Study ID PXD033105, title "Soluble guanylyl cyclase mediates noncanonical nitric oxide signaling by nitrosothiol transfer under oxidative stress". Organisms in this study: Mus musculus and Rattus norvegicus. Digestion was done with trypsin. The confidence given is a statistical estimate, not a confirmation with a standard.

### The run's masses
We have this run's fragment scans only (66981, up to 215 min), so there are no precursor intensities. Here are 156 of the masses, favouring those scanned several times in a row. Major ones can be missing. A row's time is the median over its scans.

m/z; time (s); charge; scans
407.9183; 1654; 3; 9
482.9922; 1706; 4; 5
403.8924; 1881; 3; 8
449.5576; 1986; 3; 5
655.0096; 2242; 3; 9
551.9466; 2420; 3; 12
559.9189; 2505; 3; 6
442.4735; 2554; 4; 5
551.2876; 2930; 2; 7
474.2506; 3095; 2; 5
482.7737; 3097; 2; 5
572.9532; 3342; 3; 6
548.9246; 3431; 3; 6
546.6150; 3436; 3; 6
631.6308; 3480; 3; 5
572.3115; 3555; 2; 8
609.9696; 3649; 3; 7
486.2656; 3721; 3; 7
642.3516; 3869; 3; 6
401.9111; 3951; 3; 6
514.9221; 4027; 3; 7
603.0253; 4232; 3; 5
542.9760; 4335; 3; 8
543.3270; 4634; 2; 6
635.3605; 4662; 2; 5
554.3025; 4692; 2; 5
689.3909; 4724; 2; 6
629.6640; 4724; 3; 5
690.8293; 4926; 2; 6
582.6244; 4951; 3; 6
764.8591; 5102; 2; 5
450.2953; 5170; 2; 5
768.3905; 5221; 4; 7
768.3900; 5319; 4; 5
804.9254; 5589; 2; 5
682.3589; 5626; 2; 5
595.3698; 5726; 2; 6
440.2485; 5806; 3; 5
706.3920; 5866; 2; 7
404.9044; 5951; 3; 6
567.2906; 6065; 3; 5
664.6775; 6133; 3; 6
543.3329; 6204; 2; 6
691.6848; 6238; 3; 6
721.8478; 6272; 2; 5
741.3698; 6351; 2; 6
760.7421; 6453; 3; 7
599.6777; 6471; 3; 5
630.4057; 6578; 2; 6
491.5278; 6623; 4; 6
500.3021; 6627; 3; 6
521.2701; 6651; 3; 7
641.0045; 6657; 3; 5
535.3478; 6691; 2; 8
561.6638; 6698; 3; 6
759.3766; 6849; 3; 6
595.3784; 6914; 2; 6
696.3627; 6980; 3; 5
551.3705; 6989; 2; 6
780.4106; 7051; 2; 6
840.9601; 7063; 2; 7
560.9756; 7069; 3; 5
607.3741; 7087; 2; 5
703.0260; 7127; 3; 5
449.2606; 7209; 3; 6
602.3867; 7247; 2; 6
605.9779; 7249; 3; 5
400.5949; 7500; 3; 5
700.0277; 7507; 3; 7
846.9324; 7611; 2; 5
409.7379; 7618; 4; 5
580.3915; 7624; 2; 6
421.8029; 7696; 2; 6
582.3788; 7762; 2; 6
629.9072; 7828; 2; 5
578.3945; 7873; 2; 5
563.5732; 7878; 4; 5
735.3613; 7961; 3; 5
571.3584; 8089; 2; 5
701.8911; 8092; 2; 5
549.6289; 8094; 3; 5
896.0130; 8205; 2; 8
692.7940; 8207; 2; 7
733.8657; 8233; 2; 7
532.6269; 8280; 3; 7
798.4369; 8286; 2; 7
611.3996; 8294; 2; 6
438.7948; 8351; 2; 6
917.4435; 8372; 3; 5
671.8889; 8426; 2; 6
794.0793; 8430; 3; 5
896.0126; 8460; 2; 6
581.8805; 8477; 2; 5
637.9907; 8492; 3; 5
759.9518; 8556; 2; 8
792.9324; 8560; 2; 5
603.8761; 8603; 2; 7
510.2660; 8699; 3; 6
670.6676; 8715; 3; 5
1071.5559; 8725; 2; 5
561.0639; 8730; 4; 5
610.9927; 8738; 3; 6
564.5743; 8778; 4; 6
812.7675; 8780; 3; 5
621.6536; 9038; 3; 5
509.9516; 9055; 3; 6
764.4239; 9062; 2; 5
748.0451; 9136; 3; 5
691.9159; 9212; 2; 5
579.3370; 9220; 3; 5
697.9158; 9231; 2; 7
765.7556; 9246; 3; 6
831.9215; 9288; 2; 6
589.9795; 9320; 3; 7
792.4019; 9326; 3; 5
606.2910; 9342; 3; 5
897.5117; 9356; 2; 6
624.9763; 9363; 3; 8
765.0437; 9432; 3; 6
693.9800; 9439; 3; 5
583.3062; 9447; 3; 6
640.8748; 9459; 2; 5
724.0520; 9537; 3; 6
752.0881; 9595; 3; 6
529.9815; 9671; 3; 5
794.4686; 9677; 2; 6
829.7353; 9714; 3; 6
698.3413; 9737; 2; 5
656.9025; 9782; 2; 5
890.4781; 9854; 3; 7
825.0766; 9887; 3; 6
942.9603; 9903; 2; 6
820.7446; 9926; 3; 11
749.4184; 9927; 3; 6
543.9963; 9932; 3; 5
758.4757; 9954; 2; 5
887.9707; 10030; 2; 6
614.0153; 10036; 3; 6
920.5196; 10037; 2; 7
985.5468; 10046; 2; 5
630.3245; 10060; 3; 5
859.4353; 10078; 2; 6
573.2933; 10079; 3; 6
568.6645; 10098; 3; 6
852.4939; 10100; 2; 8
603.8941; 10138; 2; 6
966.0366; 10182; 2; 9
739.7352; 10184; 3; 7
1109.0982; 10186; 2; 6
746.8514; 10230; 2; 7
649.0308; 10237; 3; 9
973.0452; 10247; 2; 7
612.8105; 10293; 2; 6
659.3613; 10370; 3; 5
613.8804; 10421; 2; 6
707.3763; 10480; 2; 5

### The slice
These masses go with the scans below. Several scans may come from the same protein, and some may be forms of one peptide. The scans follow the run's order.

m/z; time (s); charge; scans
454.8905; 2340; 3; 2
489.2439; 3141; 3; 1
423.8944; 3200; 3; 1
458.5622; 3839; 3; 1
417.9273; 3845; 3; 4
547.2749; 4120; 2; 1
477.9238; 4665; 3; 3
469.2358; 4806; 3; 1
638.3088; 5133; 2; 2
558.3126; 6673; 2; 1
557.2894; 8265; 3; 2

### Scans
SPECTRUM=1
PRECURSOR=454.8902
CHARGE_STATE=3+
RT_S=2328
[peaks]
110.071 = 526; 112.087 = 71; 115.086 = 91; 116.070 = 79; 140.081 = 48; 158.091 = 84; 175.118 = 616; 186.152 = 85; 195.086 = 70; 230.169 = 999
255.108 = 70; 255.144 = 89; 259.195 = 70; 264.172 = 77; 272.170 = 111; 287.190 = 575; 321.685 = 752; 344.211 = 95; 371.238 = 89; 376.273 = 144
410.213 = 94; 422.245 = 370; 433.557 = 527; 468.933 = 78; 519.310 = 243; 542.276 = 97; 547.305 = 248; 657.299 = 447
Peptide matches: {"(tmt)-NM(ox)DDDRVPR": "99%"}
From: Eukaryotic translation initiation factor 3 subunit A (Eif3a, Q1JU68, Rattus norvegicus)
Peak identities: 112.087 (immonium R-NH3), 158.091 (y1-NH3), 175.118 (y1), 230.169 (intact tag), 255.144 (y2-NH3), 264.172 (y4(2+)), 272.170 (y2), 321.685 (y5(2+)), 344.211 (b1), 371.238 (y3), 433.557 (precursor-CH4SO(3+)), 542.276 (b3-CH4SO), 657.299 (b4-CH4SO)

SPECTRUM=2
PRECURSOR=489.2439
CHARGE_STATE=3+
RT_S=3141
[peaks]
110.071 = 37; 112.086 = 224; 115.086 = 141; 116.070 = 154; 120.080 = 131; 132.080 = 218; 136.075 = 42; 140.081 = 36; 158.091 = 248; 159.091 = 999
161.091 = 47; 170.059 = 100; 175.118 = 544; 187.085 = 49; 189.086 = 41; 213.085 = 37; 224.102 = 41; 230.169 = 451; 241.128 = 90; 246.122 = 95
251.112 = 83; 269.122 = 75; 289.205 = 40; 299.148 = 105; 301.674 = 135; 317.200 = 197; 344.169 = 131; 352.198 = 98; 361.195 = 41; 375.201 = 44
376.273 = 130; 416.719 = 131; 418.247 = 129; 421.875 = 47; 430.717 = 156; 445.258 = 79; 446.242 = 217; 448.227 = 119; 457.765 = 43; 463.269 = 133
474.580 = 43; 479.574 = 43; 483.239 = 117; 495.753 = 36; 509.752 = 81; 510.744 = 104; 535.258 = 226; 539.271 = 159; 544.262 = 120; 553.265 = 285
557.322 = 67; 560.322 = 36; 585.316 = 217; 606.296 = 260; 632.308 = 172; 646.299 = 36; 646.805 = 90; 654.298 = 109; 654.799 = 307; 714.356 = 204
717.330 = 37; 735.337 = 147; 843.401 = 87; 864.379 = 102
Peptide matches: {"(tmt)-SEREEASSWR": "99%"}
From: Eukaryotic translation initiation factor 3 subunit A (Eif3a, Q1JU68, Rattus norvegicus)
Peak identities: 112.086 (immonium R-NH3), 158.091 (y1-NH3), 159.091 (immonium W), 175.118 (y1), 230.169 (intact tag), 289.205 (a1), 301.674 (b3(2+)), 317.200 (b1), 344.169 (y2-NH3), 361.195 (y2), 418.247 (a2), 430.717 (b5(2+)), 446.242 (b2), 448.227 (y3), 483.239 (precursor-H2O(3+)), 509.752 (b7(2+)), 510.744 (y8(2+)), 535.258 (y4), 544.262 (b8-H2O(2+)), 553.265 (b8(2+)), 585.316 (b3-NH3), 606.296 (y5), 646.299 (b9(2+)), 714.356 (b4-NH3), 717.330 (y6-H2O), 735.337 (y6), 843.401 (b5-NH3), 864.379 (y7)

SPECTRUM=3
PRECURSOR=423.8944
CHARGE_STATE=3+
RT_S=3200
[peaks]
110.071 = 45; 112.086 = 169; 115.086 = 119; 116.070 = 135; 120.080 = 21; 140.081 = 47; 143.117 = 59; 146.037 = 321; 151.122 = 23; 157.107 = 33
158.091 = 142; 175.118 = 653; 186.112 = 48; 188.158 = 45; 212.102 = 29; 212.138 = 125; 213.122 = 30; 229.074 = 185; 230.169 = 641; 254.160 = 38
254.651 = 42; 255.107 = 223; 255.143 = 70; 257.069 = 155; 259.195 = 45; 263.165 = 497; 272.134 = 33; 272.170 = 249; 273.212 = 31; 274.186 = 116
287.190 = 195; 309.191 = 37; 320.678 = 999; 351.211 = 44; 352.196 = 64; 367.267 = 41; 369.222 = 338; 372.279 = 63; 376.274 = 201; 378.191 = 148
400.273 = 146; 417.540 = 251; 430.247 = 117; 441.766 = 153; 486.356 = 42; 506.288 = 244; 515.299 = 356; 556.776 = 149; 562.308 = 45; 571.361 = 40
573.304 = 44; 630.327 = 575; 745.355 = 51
Peptide matches: {"(tmt)-GLDDDRPPR": "99%"}
From: Eukaryotic translation initiation factor 3 subunit A (Eif3a, Q1JU68, Rattus norvegicus)
Peak identities: 112.086 (immonium R-NH3), 157.107 (y1-H2O), 158.091 (y1-NH3), 175.118 (y1), 230.169 (intact tag), 254.160 (y2-H2O), 254.651 (y4-NH3(2+)), 255.143 (y2-NH3), 259.195 (a1), 263.165 (y4(2+)), 272.134 (DR internal), 272.170 (y2), 287.190 (b1), 320.678 (y5(2+)), 351.211 (y3-H2O), 352.196 (y3-NH3), 369.222 (y3), 372.279 (a2), 378.191 (y6(2+)), 400.273 (b2), 515.299 (b3), 630.327 (b4), 745.355 (b5)

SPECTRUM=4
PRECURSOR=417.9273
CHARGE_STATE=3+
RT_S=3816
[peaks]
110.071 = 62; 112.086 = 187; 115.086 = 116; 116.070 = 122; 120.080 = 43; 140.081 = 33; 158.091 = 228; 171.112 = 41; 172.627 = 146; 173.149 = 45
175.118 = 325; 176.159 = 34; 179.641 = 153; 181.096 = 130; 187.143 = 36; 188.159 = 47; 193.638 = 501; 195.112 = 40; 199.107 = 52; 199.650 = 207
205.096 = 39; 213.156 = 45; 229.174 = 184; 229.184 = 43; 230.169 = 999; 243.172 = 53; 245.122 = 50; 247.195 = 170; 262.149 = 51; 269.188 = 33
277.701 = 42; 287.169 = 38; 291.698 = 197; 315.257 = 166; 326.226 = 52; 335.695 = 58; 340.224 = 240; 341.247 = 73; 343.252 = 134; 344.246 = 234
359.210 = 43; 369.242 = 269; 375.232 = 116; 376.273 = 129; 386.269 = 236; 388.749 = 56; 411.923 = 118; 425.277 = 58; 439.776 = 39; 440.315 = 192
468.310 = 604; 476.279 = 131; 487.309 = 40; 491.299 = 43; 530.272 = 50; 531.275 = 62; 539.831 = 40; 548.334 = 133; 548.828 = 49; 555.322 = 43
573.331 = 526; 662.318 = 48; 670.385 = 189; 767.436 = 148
Peptide matches: {"(tmt)-RVPPPTLSR": "99%"}
From: Eukaryotic translation initiation factor 3 subunit A (Eif3a, Q1JU68, Rattus norvegicus)
Peak identities: 112.086 (immonium R-NH3), 158.091 (y1-NH3), 171.112 (PT-CO internal), 175.118 (y1), 181.096 (PT-H2O internal), 193.638 (b1(2+)), 195.112 (PP internal), 199.107 (PT internal), 230.169 (intact tag), 243.172 (b2(2+)), 245.122 (y2-NH3), 262.149 (y2), 287.169 (y5(2+)), 291.698 (b3(2+)), 335.695 (y6(2+)), 340.224 (b4(2+)), 375.232 (y3), 386.269 (b1), 388.749 (b5(2+)), 411.923 (precursor-H2O(3+)), 468.310 (b2-NH3), 476.279 (y4), 555.322 (y5-H2O), 573.331 (y5), 670.385 (y6), 767.436 (y7)

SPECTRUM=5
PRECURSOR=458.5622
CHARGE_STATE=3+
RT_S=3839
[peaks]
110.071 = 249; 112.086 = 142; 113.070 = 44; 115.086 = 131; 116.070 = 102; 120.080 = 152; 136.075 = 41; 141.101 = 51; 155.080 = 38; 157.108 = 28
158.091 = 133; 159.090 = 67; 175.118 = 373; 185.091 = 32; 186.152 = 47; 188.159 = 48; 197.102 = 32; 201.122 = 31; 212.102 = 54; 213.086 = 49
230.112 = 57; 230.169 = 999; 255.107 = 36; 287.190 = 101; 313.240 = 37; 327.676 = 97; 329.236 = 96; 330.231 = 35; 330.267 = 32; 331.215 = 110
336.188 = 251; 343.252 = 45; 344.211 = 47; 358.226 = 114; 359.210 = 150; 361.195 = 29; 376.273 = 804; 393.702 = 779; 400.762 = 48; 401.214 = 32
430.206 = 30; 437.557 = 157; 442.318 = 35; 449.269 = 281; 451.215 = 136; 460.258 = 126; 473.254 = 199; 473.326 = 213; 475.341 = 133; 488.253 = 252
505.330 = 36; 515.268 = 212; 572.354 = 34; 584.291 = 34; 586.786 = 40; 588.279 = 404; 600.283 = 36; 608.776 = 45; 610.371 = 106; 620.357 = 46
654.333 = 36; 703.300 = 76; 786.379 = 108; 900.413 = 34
Peptide matches: {"(tmt)-GADDDRGPWR": "99%"}
From: Eukaryotic translation initiation factor 3 subunit A (Eif3a, Q1JU68, Rattus norvegicus)
Peak identities: 112.086 (immonium R-NH3), 157.108 (y1-H2O), 158.091 (y1-NH3), 159.090 (immonium W), 175.118 (y1), 230.169 (intact tag), 287.190 (b1), 327.676 (y5-NH3(2+)), 330.231 (a2), 336.188 (y5(2+)), 358.226 (b2), 361.195 (y2), 393.702 (y6(2+)), 430.206 (b6(2+)), 451.215 (y7(2+)), 473.254 (b3), 515.268 (y4), 588.279 (b4), 600.283 (b9(2+)), 703.300 (b5)

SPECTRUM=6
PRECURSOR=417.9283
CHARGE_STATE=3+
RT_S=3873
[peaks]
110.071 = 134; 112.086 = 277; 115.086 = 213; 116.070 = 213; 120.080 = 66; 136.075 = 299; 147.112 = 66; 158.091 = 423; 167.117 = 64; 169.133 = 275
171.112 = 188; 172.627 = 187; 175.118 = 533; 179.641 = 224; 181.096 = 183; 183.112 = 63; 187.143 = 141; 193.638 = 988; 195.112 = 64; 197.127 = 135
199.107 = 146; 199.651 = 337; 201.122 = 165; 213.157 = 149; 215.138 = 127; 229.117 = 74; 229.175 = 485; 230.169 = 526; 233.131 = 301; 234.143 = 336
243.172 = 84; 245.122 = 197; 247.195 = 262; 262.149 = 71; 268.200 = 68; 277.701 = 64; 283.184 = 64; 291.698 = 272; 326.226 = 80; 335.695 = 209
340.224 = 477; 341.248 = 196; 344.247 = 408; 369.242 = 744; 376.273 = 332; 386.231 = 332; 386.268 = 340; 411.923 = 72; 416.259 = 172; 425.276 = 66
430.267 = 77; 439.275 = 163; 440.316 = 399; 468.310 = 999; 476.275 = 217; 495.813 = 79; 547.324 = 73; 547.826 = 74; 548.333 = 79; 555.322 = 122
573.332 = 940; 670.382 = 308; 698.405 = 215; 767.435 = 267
Same precursor as scan 4. Recurring here: that scan's b4(2+), y1, y2, y4, y5, y6, y6(2+) and y7.
Peptide matches: {"(tmt)-RVPPPTLSR": "99%"}
From: Eukaryotic translation initiation factor 3 subunit A (Eif3a, Q1JU68, Rattus norvegicus)
Peak identities: 112.086 (immonium R-NH3), 158.091 (y1-NH3), 167.117 (PP-CO internal), 169.133 (VP-CO internal), 171.112 (PT-CO internal), 175.118 (y1), 181.096 (PT-H2O internal), 183.112 (LS-H2O internal), 187.143 (TL-CO internal), 193.638 (b1(2+)), 195.112 (PP internal), 197.127 (VP internal), 199.107 (PT internal), 201.122 (LS internal), 215.138 (TL internal), 230.169 (intact tag), 243.172 (b2(2+)), 245.122 (y2-NH3), 262.149 (y2), 283.184 (b3-NH3(2+)), 291.698 (b3(2+)), 335.695 (y6(2+)), 340.224 (b4(2+)), 386.268 (b1), 411.923 (precursor-H2O(3+)), 430.267 (b6-H2O(2+)), 439.275 (b6(2+)), 468.310 (b2-NH3), 476.275 (y4), 495.813 (b7(2+)), 555.322 (y5-H2O), 573.332 (y5), 670.382 (y6), 767.435 (y7)

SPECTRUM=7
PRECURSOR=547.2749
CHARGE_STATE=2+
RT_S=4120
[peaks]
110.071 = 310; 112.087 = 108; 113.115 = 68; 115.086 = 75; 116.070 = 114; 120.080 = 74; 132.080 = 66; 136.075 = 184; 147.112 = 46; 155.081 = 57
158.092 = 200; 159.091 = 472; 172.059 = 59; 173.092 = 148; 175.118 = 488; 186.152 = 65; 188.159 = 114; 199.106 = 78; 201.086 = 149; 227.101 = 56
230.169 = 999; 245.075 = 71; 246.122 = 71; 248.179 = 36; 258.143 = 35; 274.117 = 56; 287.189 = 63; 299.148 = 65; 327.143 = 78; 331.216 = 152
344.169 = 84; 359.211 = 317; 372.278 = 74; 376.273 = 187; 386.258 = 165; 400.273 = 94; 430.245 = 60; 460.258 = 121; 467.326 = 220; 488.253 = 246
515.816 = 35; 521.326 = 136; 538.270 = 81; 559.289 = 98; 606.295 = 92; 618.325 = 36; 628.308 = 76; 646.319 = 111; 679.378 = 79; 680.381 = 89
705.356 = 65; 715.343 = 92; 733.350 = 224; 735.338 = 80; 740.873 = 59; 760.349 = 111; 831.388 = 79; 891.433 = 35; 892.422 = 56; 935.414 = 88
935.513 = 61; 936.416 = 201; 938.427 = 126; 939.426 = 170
Relative to scan 2, the neutral mass is about 372.17 Da lighter. Shared peaks include scan 2's y1, y5 and y6.
Peptide matches: {"(tmt)-EEASSWR": "99%"}
From: Eukaryotic translation initiation factor 3 subunit A (Eif3a, Q1JU68, Rattus norvegicus)
Peak identities: 112.087 (immonium R-NH3), 158.092 (y1-NH3), 159.091 (immonium W), 175.118 (y1), 230.169 (intact tag), 331.216 (a1), 344.169 (y2-NH3), 359.211 (b1), 460.258 (a2), 488.253 (b2), 538.270 (precursor-H2O(2+)), 559.289 (b3), 606.295 (y5), 618.325 (a4), 628.308 (b4-H2O), 646.319 (b4), 705.356 (a5), 715.343 (b5-H2O), 733.350 (b5), 735.338 (y6)

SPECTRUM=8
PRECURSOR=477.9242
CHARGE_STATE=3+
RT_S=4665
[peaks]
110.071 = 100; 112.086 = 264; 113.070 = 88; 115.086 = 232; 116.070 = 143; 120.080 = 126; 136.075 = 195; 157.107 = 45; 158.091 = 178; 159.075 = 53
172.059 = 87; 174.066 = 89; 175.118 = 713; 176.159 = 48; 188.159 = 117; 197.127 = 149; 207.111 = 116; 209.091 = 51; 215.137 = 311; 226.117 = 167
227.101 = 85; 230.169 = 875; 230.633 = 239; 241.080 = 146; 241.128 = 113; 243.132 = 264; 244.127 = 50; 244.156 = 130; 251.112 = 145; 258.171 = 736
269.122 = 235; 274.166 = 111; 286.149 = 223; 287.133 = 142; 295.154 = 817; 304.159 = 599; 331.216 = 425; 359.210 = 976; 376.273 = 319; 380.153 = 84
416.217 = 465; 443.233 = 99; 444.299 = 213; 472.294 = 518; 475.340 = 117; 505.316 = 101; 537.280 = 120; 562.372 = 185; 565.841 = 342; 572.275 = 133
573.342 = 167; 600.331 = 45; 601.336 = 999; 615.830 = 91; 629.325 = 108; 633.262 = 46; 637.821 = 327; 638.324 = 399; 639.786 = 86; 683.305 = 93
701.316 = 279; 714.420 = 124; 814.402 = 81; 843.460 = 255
Peptide matches: {"(tmt)-ELEIEERER": "99%"}
From: Eukaryotic translation initiation factor 3 subunit A (Eif3a, Q1JU68, Rattus norvegicus)
Peak identities: 112.086 (immonium R-NH3), 157.107 (y1-H2O), 158.091 (y1-NH3), 175.118 (y1), 215.137 (LE-CO internal), 230.169 (intact tag), 230.633 (y3(2+)), 243.132 (LE internal), 286.149 (y2-H2O), 287.133 (y2-NH3), 295.154 (y4(2+)), 304.159 (y2), 331.216 (a1), 359.210 (b1), 416.217 (y6(2+)), 443.233 (y3-NH3), 444.299 (a2), 472.294 (b2), 537.280 (y8(2+)), 572.275 (y4-NH3), 573.342 (a3), 601.336 (b3), 629.325 (b8(2+)), 701.316 (y5-NH3), 714.420 (b4), 814.402 (y6-NH3), 843.460 (b5)

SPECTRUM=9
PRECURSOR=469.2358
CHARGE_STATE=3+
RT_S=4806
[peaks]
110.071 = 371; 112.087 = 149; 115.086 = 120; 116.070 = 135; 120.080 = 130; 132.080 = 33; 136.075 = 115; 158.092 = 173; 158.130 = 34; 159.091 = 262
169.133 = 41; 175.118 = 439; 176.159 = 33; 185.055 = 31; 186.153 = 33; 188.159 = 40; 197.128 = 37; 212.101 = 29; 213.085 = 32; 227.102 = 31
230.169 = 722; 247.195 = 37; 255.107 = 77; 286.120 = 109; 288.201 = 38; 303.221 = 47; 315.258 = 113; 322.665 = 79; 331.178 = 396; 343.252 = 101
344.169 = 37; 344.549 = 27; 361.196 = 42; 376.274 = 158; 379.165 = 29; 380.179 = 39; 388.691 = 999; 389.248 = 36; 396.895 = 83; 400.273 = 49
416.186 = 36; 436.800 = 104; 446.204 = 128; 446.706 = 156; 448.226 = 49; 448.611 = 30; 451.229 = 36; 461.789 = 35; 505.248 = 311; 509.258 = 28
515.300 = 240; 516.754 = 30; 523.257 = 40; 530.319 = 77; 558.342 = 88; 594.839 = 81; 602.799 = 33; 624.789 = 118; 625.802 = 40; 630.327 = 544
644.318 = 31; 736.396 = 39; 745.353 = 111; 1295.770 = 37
Peptide matches: {"(tmt)-IGDDDRGSWR": "99%"}
From: Eukaryotic translation initiation factor 3 subunit A (Eif3a, Q1JU68, Rattus norvegicus)
Peak identities: 112.087 (immonium R-NH3), 158.092 (y1-NH3), 159.091 (immonium W), 175.118 (y1), 230.169 (intact tag), 315.258 (a1), 322.665 (y5-NH3(2+)), 331.178 (y5(2+)), 343.252 (b1), 344.169 (y2-NH3), 361.196 (y2), 380.179 (y6-NH3(2+)), 388.691 (y6(2+)), 400.273 (b2), 416.186 (DRGS internal), 446.204 (y7(2+)), 448.226 (y3), 451.229 (b6(2+)), 505.248 (y4), 515.300 (b3), 523.257 (b8(2+)), 630.327 (b4), 644.318 (y5-NH3), 745.353 (b5)

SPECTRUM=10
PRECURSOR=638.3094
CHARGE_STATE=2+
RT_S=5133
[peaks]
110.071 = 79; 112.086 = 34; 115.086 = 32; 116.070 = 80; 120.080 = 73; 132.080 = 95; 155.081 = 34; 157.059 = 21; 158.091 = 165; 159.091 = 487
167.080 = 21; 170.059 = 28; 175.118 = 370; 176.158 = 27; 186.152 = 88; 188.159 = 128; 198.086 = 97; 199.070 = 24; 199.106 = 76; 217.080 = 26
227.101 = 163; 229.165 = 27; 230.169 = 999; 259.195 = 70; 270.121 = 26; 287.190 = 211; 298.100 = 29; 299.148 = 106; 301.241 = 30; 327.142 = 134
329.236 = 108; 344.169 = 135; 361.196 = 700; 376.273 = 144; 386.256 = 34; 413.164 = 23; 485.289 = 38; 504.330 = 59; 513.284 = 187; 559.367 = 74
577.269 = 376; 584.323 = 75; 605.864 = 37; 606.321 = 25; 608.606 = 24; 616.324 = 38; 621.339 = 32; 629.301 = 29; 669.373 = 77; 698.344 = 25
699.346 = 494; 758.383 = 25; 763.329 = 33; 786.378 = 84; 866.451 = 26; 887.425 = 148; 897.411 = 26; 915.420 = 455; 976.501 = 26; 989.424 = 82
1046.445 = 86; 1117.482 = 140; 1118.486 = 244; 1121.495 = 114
Peptide matches: {"(tmt)-GPEADSEWR": "99%"}
From: Eukaryotic translation initiation factor 3 subunit A (Eif3a, Q1JU68, Rattus norvegicus)
Peak identities: 112.086 (immonium R-NH3), 158.091 (y1-NH3), 159.091 (immonium W), 175.118 (y1), 199.070 (SE-H2O internal), 199.106 (PE-CO internal), 217.080 (SE internal), 227.101 (PE internal), 230.169 (intact tag), 259.195 (a1), 287.190 (b1), 344.169 (y2-NH3), 361.196 (y2), 413.164 (PEAD internal), 485.289 (a3), 513.284 (b3), 577.269 (y4), 584.323 (b4), 629.301 (precursor-H2O(2+)), 699.346 (b5), 758.383 (a6), 763.329 (y6), 786.378 (b6), 887.425 (a7), 897.411 (b7-H2O), 915.420 (b7), 989.424 (y8)

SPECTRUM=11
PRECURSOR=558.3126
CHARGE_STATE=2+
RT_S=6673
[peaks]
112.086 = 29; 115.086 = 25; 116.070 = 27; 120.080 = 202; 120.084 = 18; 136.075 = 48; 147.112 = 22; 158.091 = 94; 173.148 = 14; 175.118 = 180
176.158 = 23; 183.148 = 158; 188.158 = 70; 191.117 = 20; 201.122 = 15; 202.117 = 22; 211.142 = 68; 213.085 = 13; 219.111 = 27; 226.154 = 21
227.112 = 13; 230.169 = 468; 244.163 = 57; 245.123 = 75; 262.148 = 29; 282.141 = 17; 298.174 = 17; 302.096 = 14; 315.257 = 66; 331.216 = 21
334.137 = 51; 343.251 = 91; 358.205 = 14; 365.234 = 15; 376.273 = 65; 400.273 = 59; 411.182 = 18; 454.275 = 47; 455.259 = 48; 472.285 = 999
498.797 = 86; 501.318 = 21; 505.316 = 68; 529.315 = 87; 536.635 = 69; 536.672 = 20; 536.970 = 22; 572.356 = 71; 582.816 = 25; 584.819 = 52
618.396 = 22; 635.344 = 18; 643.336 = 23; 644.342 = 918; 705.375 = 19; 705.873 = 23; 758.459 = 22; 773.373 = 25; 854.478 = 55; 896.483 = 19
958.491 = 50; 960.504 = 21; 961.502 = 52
Peptide matches: {"(tmt)-LGEDPLSR": "99%"}
From: Eukaryotic translation initiation factor 3 subunit A (Eif3a, Q1JU68, Rattus norvegicus)
Peak identities: 112.086 (immonium R-NH3), 158.091 (y1-NH3), 175.118 (y1), 183.148 (PL-CO internal), 201.122 (LS internal), 211.142 (PL internal), 213.085 (DP internal), 230.169 (intact tag), 245.123 (y2-NH3), 262.148 (y2), 298.174 (PLS internal), 302.096 (GED internal), 315.257 (a1), 343.251 (b1), 358.205 (y3-NH3), 400.273 (b2), 454.275 (y4-H2O), 455.259 (y4-NH3), 472.285 (y4), 501.318 (a3), 529.315 (b3), 644.342 (b4), 773.373 (y7), 854.478 (b6)

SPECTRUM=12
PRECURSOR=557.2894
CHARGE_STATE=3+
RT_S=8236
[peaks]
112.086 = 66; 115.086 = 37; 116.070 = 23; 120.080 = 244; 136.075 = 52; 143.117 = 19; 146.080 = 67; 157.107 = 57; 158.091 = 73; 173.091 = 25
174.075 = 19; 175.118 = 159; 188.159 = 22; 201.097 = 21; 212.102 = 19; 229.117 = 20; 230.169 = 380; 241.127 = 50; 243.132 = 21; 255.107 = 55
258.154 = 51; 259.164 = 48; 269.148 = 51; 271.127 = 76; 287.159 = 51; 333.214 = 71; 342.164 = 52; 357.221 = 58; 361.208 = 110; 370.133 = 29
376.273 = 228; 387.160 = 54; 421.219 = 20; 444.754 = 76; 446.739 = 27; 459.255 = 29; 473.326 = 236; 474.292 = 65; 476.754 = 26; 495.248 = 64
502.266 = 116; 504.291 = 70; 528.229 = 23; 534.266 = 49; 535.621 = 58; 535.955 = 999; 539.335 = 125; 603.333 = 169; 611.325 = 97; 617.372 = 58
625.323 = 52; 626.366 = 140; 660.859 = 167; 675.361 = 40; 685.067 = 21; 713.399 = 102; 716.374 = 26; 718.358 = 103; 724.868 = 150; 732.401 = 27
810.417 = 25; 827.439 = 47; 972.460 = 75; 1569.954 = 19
Peptide matches: {"(tmt)-MLEDRDLFVM(ox)R": "99%"}
From: Eukaryotic translation initiation factor 3 subunit A (Eif3a, Q1JU68, Rattus norvegicus)
Peak identities: 112.086 (immonium R-NH3), 120.080 (immonium F), 157.107 (y1-H2O), 158.091 (y1-NH3), 175.118 (y1), 230.169 (intact tag), 258.154 (y2-CH4SO), 333.214 (a1), 357.221 (y3-CH4SO), 361.208 (b1), 387.160 (DRD internal), 421.219 (y3), 444.754 (y7-CH4SO(2+)), 474.292 (b2), 476.754 (y7(2+)), 495.248 (b6(2+)), 502.266 (y8-CH4SO(2+)), 504.291 (y4-CH4SO), 534.266 (y8(2+)), 535.955 (precursor-CH4SO(3+)), 603.333 (b3), 617.372 (y5-CH4SO), 625.323 (b8(2+)), 718.358 (b4), 732.401 (y6-CH4SO), 972.460 (b6-NH3)

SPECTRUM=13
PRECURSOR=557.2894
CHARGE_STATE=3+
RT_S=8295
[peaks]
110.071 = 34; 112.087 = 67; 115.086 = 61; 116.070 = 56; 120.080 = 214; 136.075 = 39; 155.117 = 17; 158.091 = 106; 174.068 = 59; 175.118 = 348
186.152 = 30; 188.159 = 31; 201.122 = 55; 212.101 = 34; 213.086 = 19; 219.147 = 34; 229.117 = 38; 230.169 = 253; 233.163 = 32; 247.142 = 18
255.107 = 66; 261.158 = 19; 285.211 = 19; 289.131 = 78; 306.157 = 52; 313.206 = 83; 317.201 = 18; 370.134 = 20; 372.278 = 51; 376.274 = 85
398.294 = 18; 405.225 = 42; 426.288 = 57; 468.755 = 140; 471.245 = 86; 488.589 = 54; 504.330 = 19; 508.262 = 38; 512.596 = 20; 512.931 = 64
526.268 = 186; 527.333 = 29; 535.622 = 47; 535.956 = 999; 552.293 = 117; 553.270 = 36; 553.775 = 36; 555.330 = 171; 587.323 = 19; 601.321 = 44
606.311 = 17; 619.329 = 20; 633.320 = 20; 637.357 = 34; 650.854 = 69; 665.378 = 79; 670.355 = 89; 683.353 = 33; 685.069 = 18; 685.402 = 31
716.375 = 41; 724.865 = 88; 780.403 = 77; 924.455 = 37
Peptide matches: {"(tmt)-M(ox)LEDRDLFVMR": "99%"}
From: Eukaryotic translation initiation factor 3 subunit A (Eif3a, Q1JU68, Rattus norvegicus)
Peak identities: 112.087 (immonium R-NH3), 120.080 (immonium F), 158.091 (y1-NH3), 175.118 (y1), 230.169 (intact tag), 289.131 (y2-NH3), 306.157 (y2), 405.225 (y3), 426.288 (b2-CH4SO), 468.755 (y7(2+)), 526.268 (y8(2+)), 535.956 (precursor-CH4SO(3+)), 552.293 (y4), 555.330 (b3-CH4SO), 601.321 (b3-H2O), 619.329 (b3), 633.320 (b8(2+)), 665.378 (y5), 670.355 (b4-CH4SO), 780.403 (y6)

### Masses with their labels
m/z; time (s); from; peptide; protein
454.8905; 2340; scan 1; (tmt)-NM(ox)DDDRVPR; Eif3a
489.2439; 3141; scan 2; (tmt)-SEREEASSWR; Eif3a
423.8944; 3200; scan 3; (tmt)-GLDDDRPPR; Eif3a
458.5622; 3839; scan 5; (tmt)-GADDDRGPWR; Eif3a
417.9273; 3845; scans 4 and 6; (tmt)-RVPPPTLSR; Eif3a
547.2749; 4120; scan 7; (tmt)-EEASSWR; Eif3a
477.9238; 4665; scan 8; (tmt)-ELEIEERER; Eif3a
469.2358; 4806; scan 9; (tmt)-IGDDDRGSWR; Eif3a
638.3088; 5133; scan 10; (tmt)-GPEADSEWR; Eif3a
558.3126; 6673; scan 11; (tmt)-LGEDPLSR; Eif3a
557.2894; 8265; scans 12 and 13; (tmt)-M(ox)LEDRDLFVMR; Eif3a

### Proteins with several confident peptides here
- Scans 1, 2, 3, 4, 5, 6, 7, 8, 9, 10, 11, 12 and 13: 11 peptides of Eukaryotic translation initiation factor 3 subunit A (Eif3a, Q1JU68, Rattus norvegicus). These scans cover residues 753-763, 862-870, 878-885, 902-910, 1001-1010, 1021-1029, 1112-1130, 1276-1285 and 1303-1311 of its 1354 residues.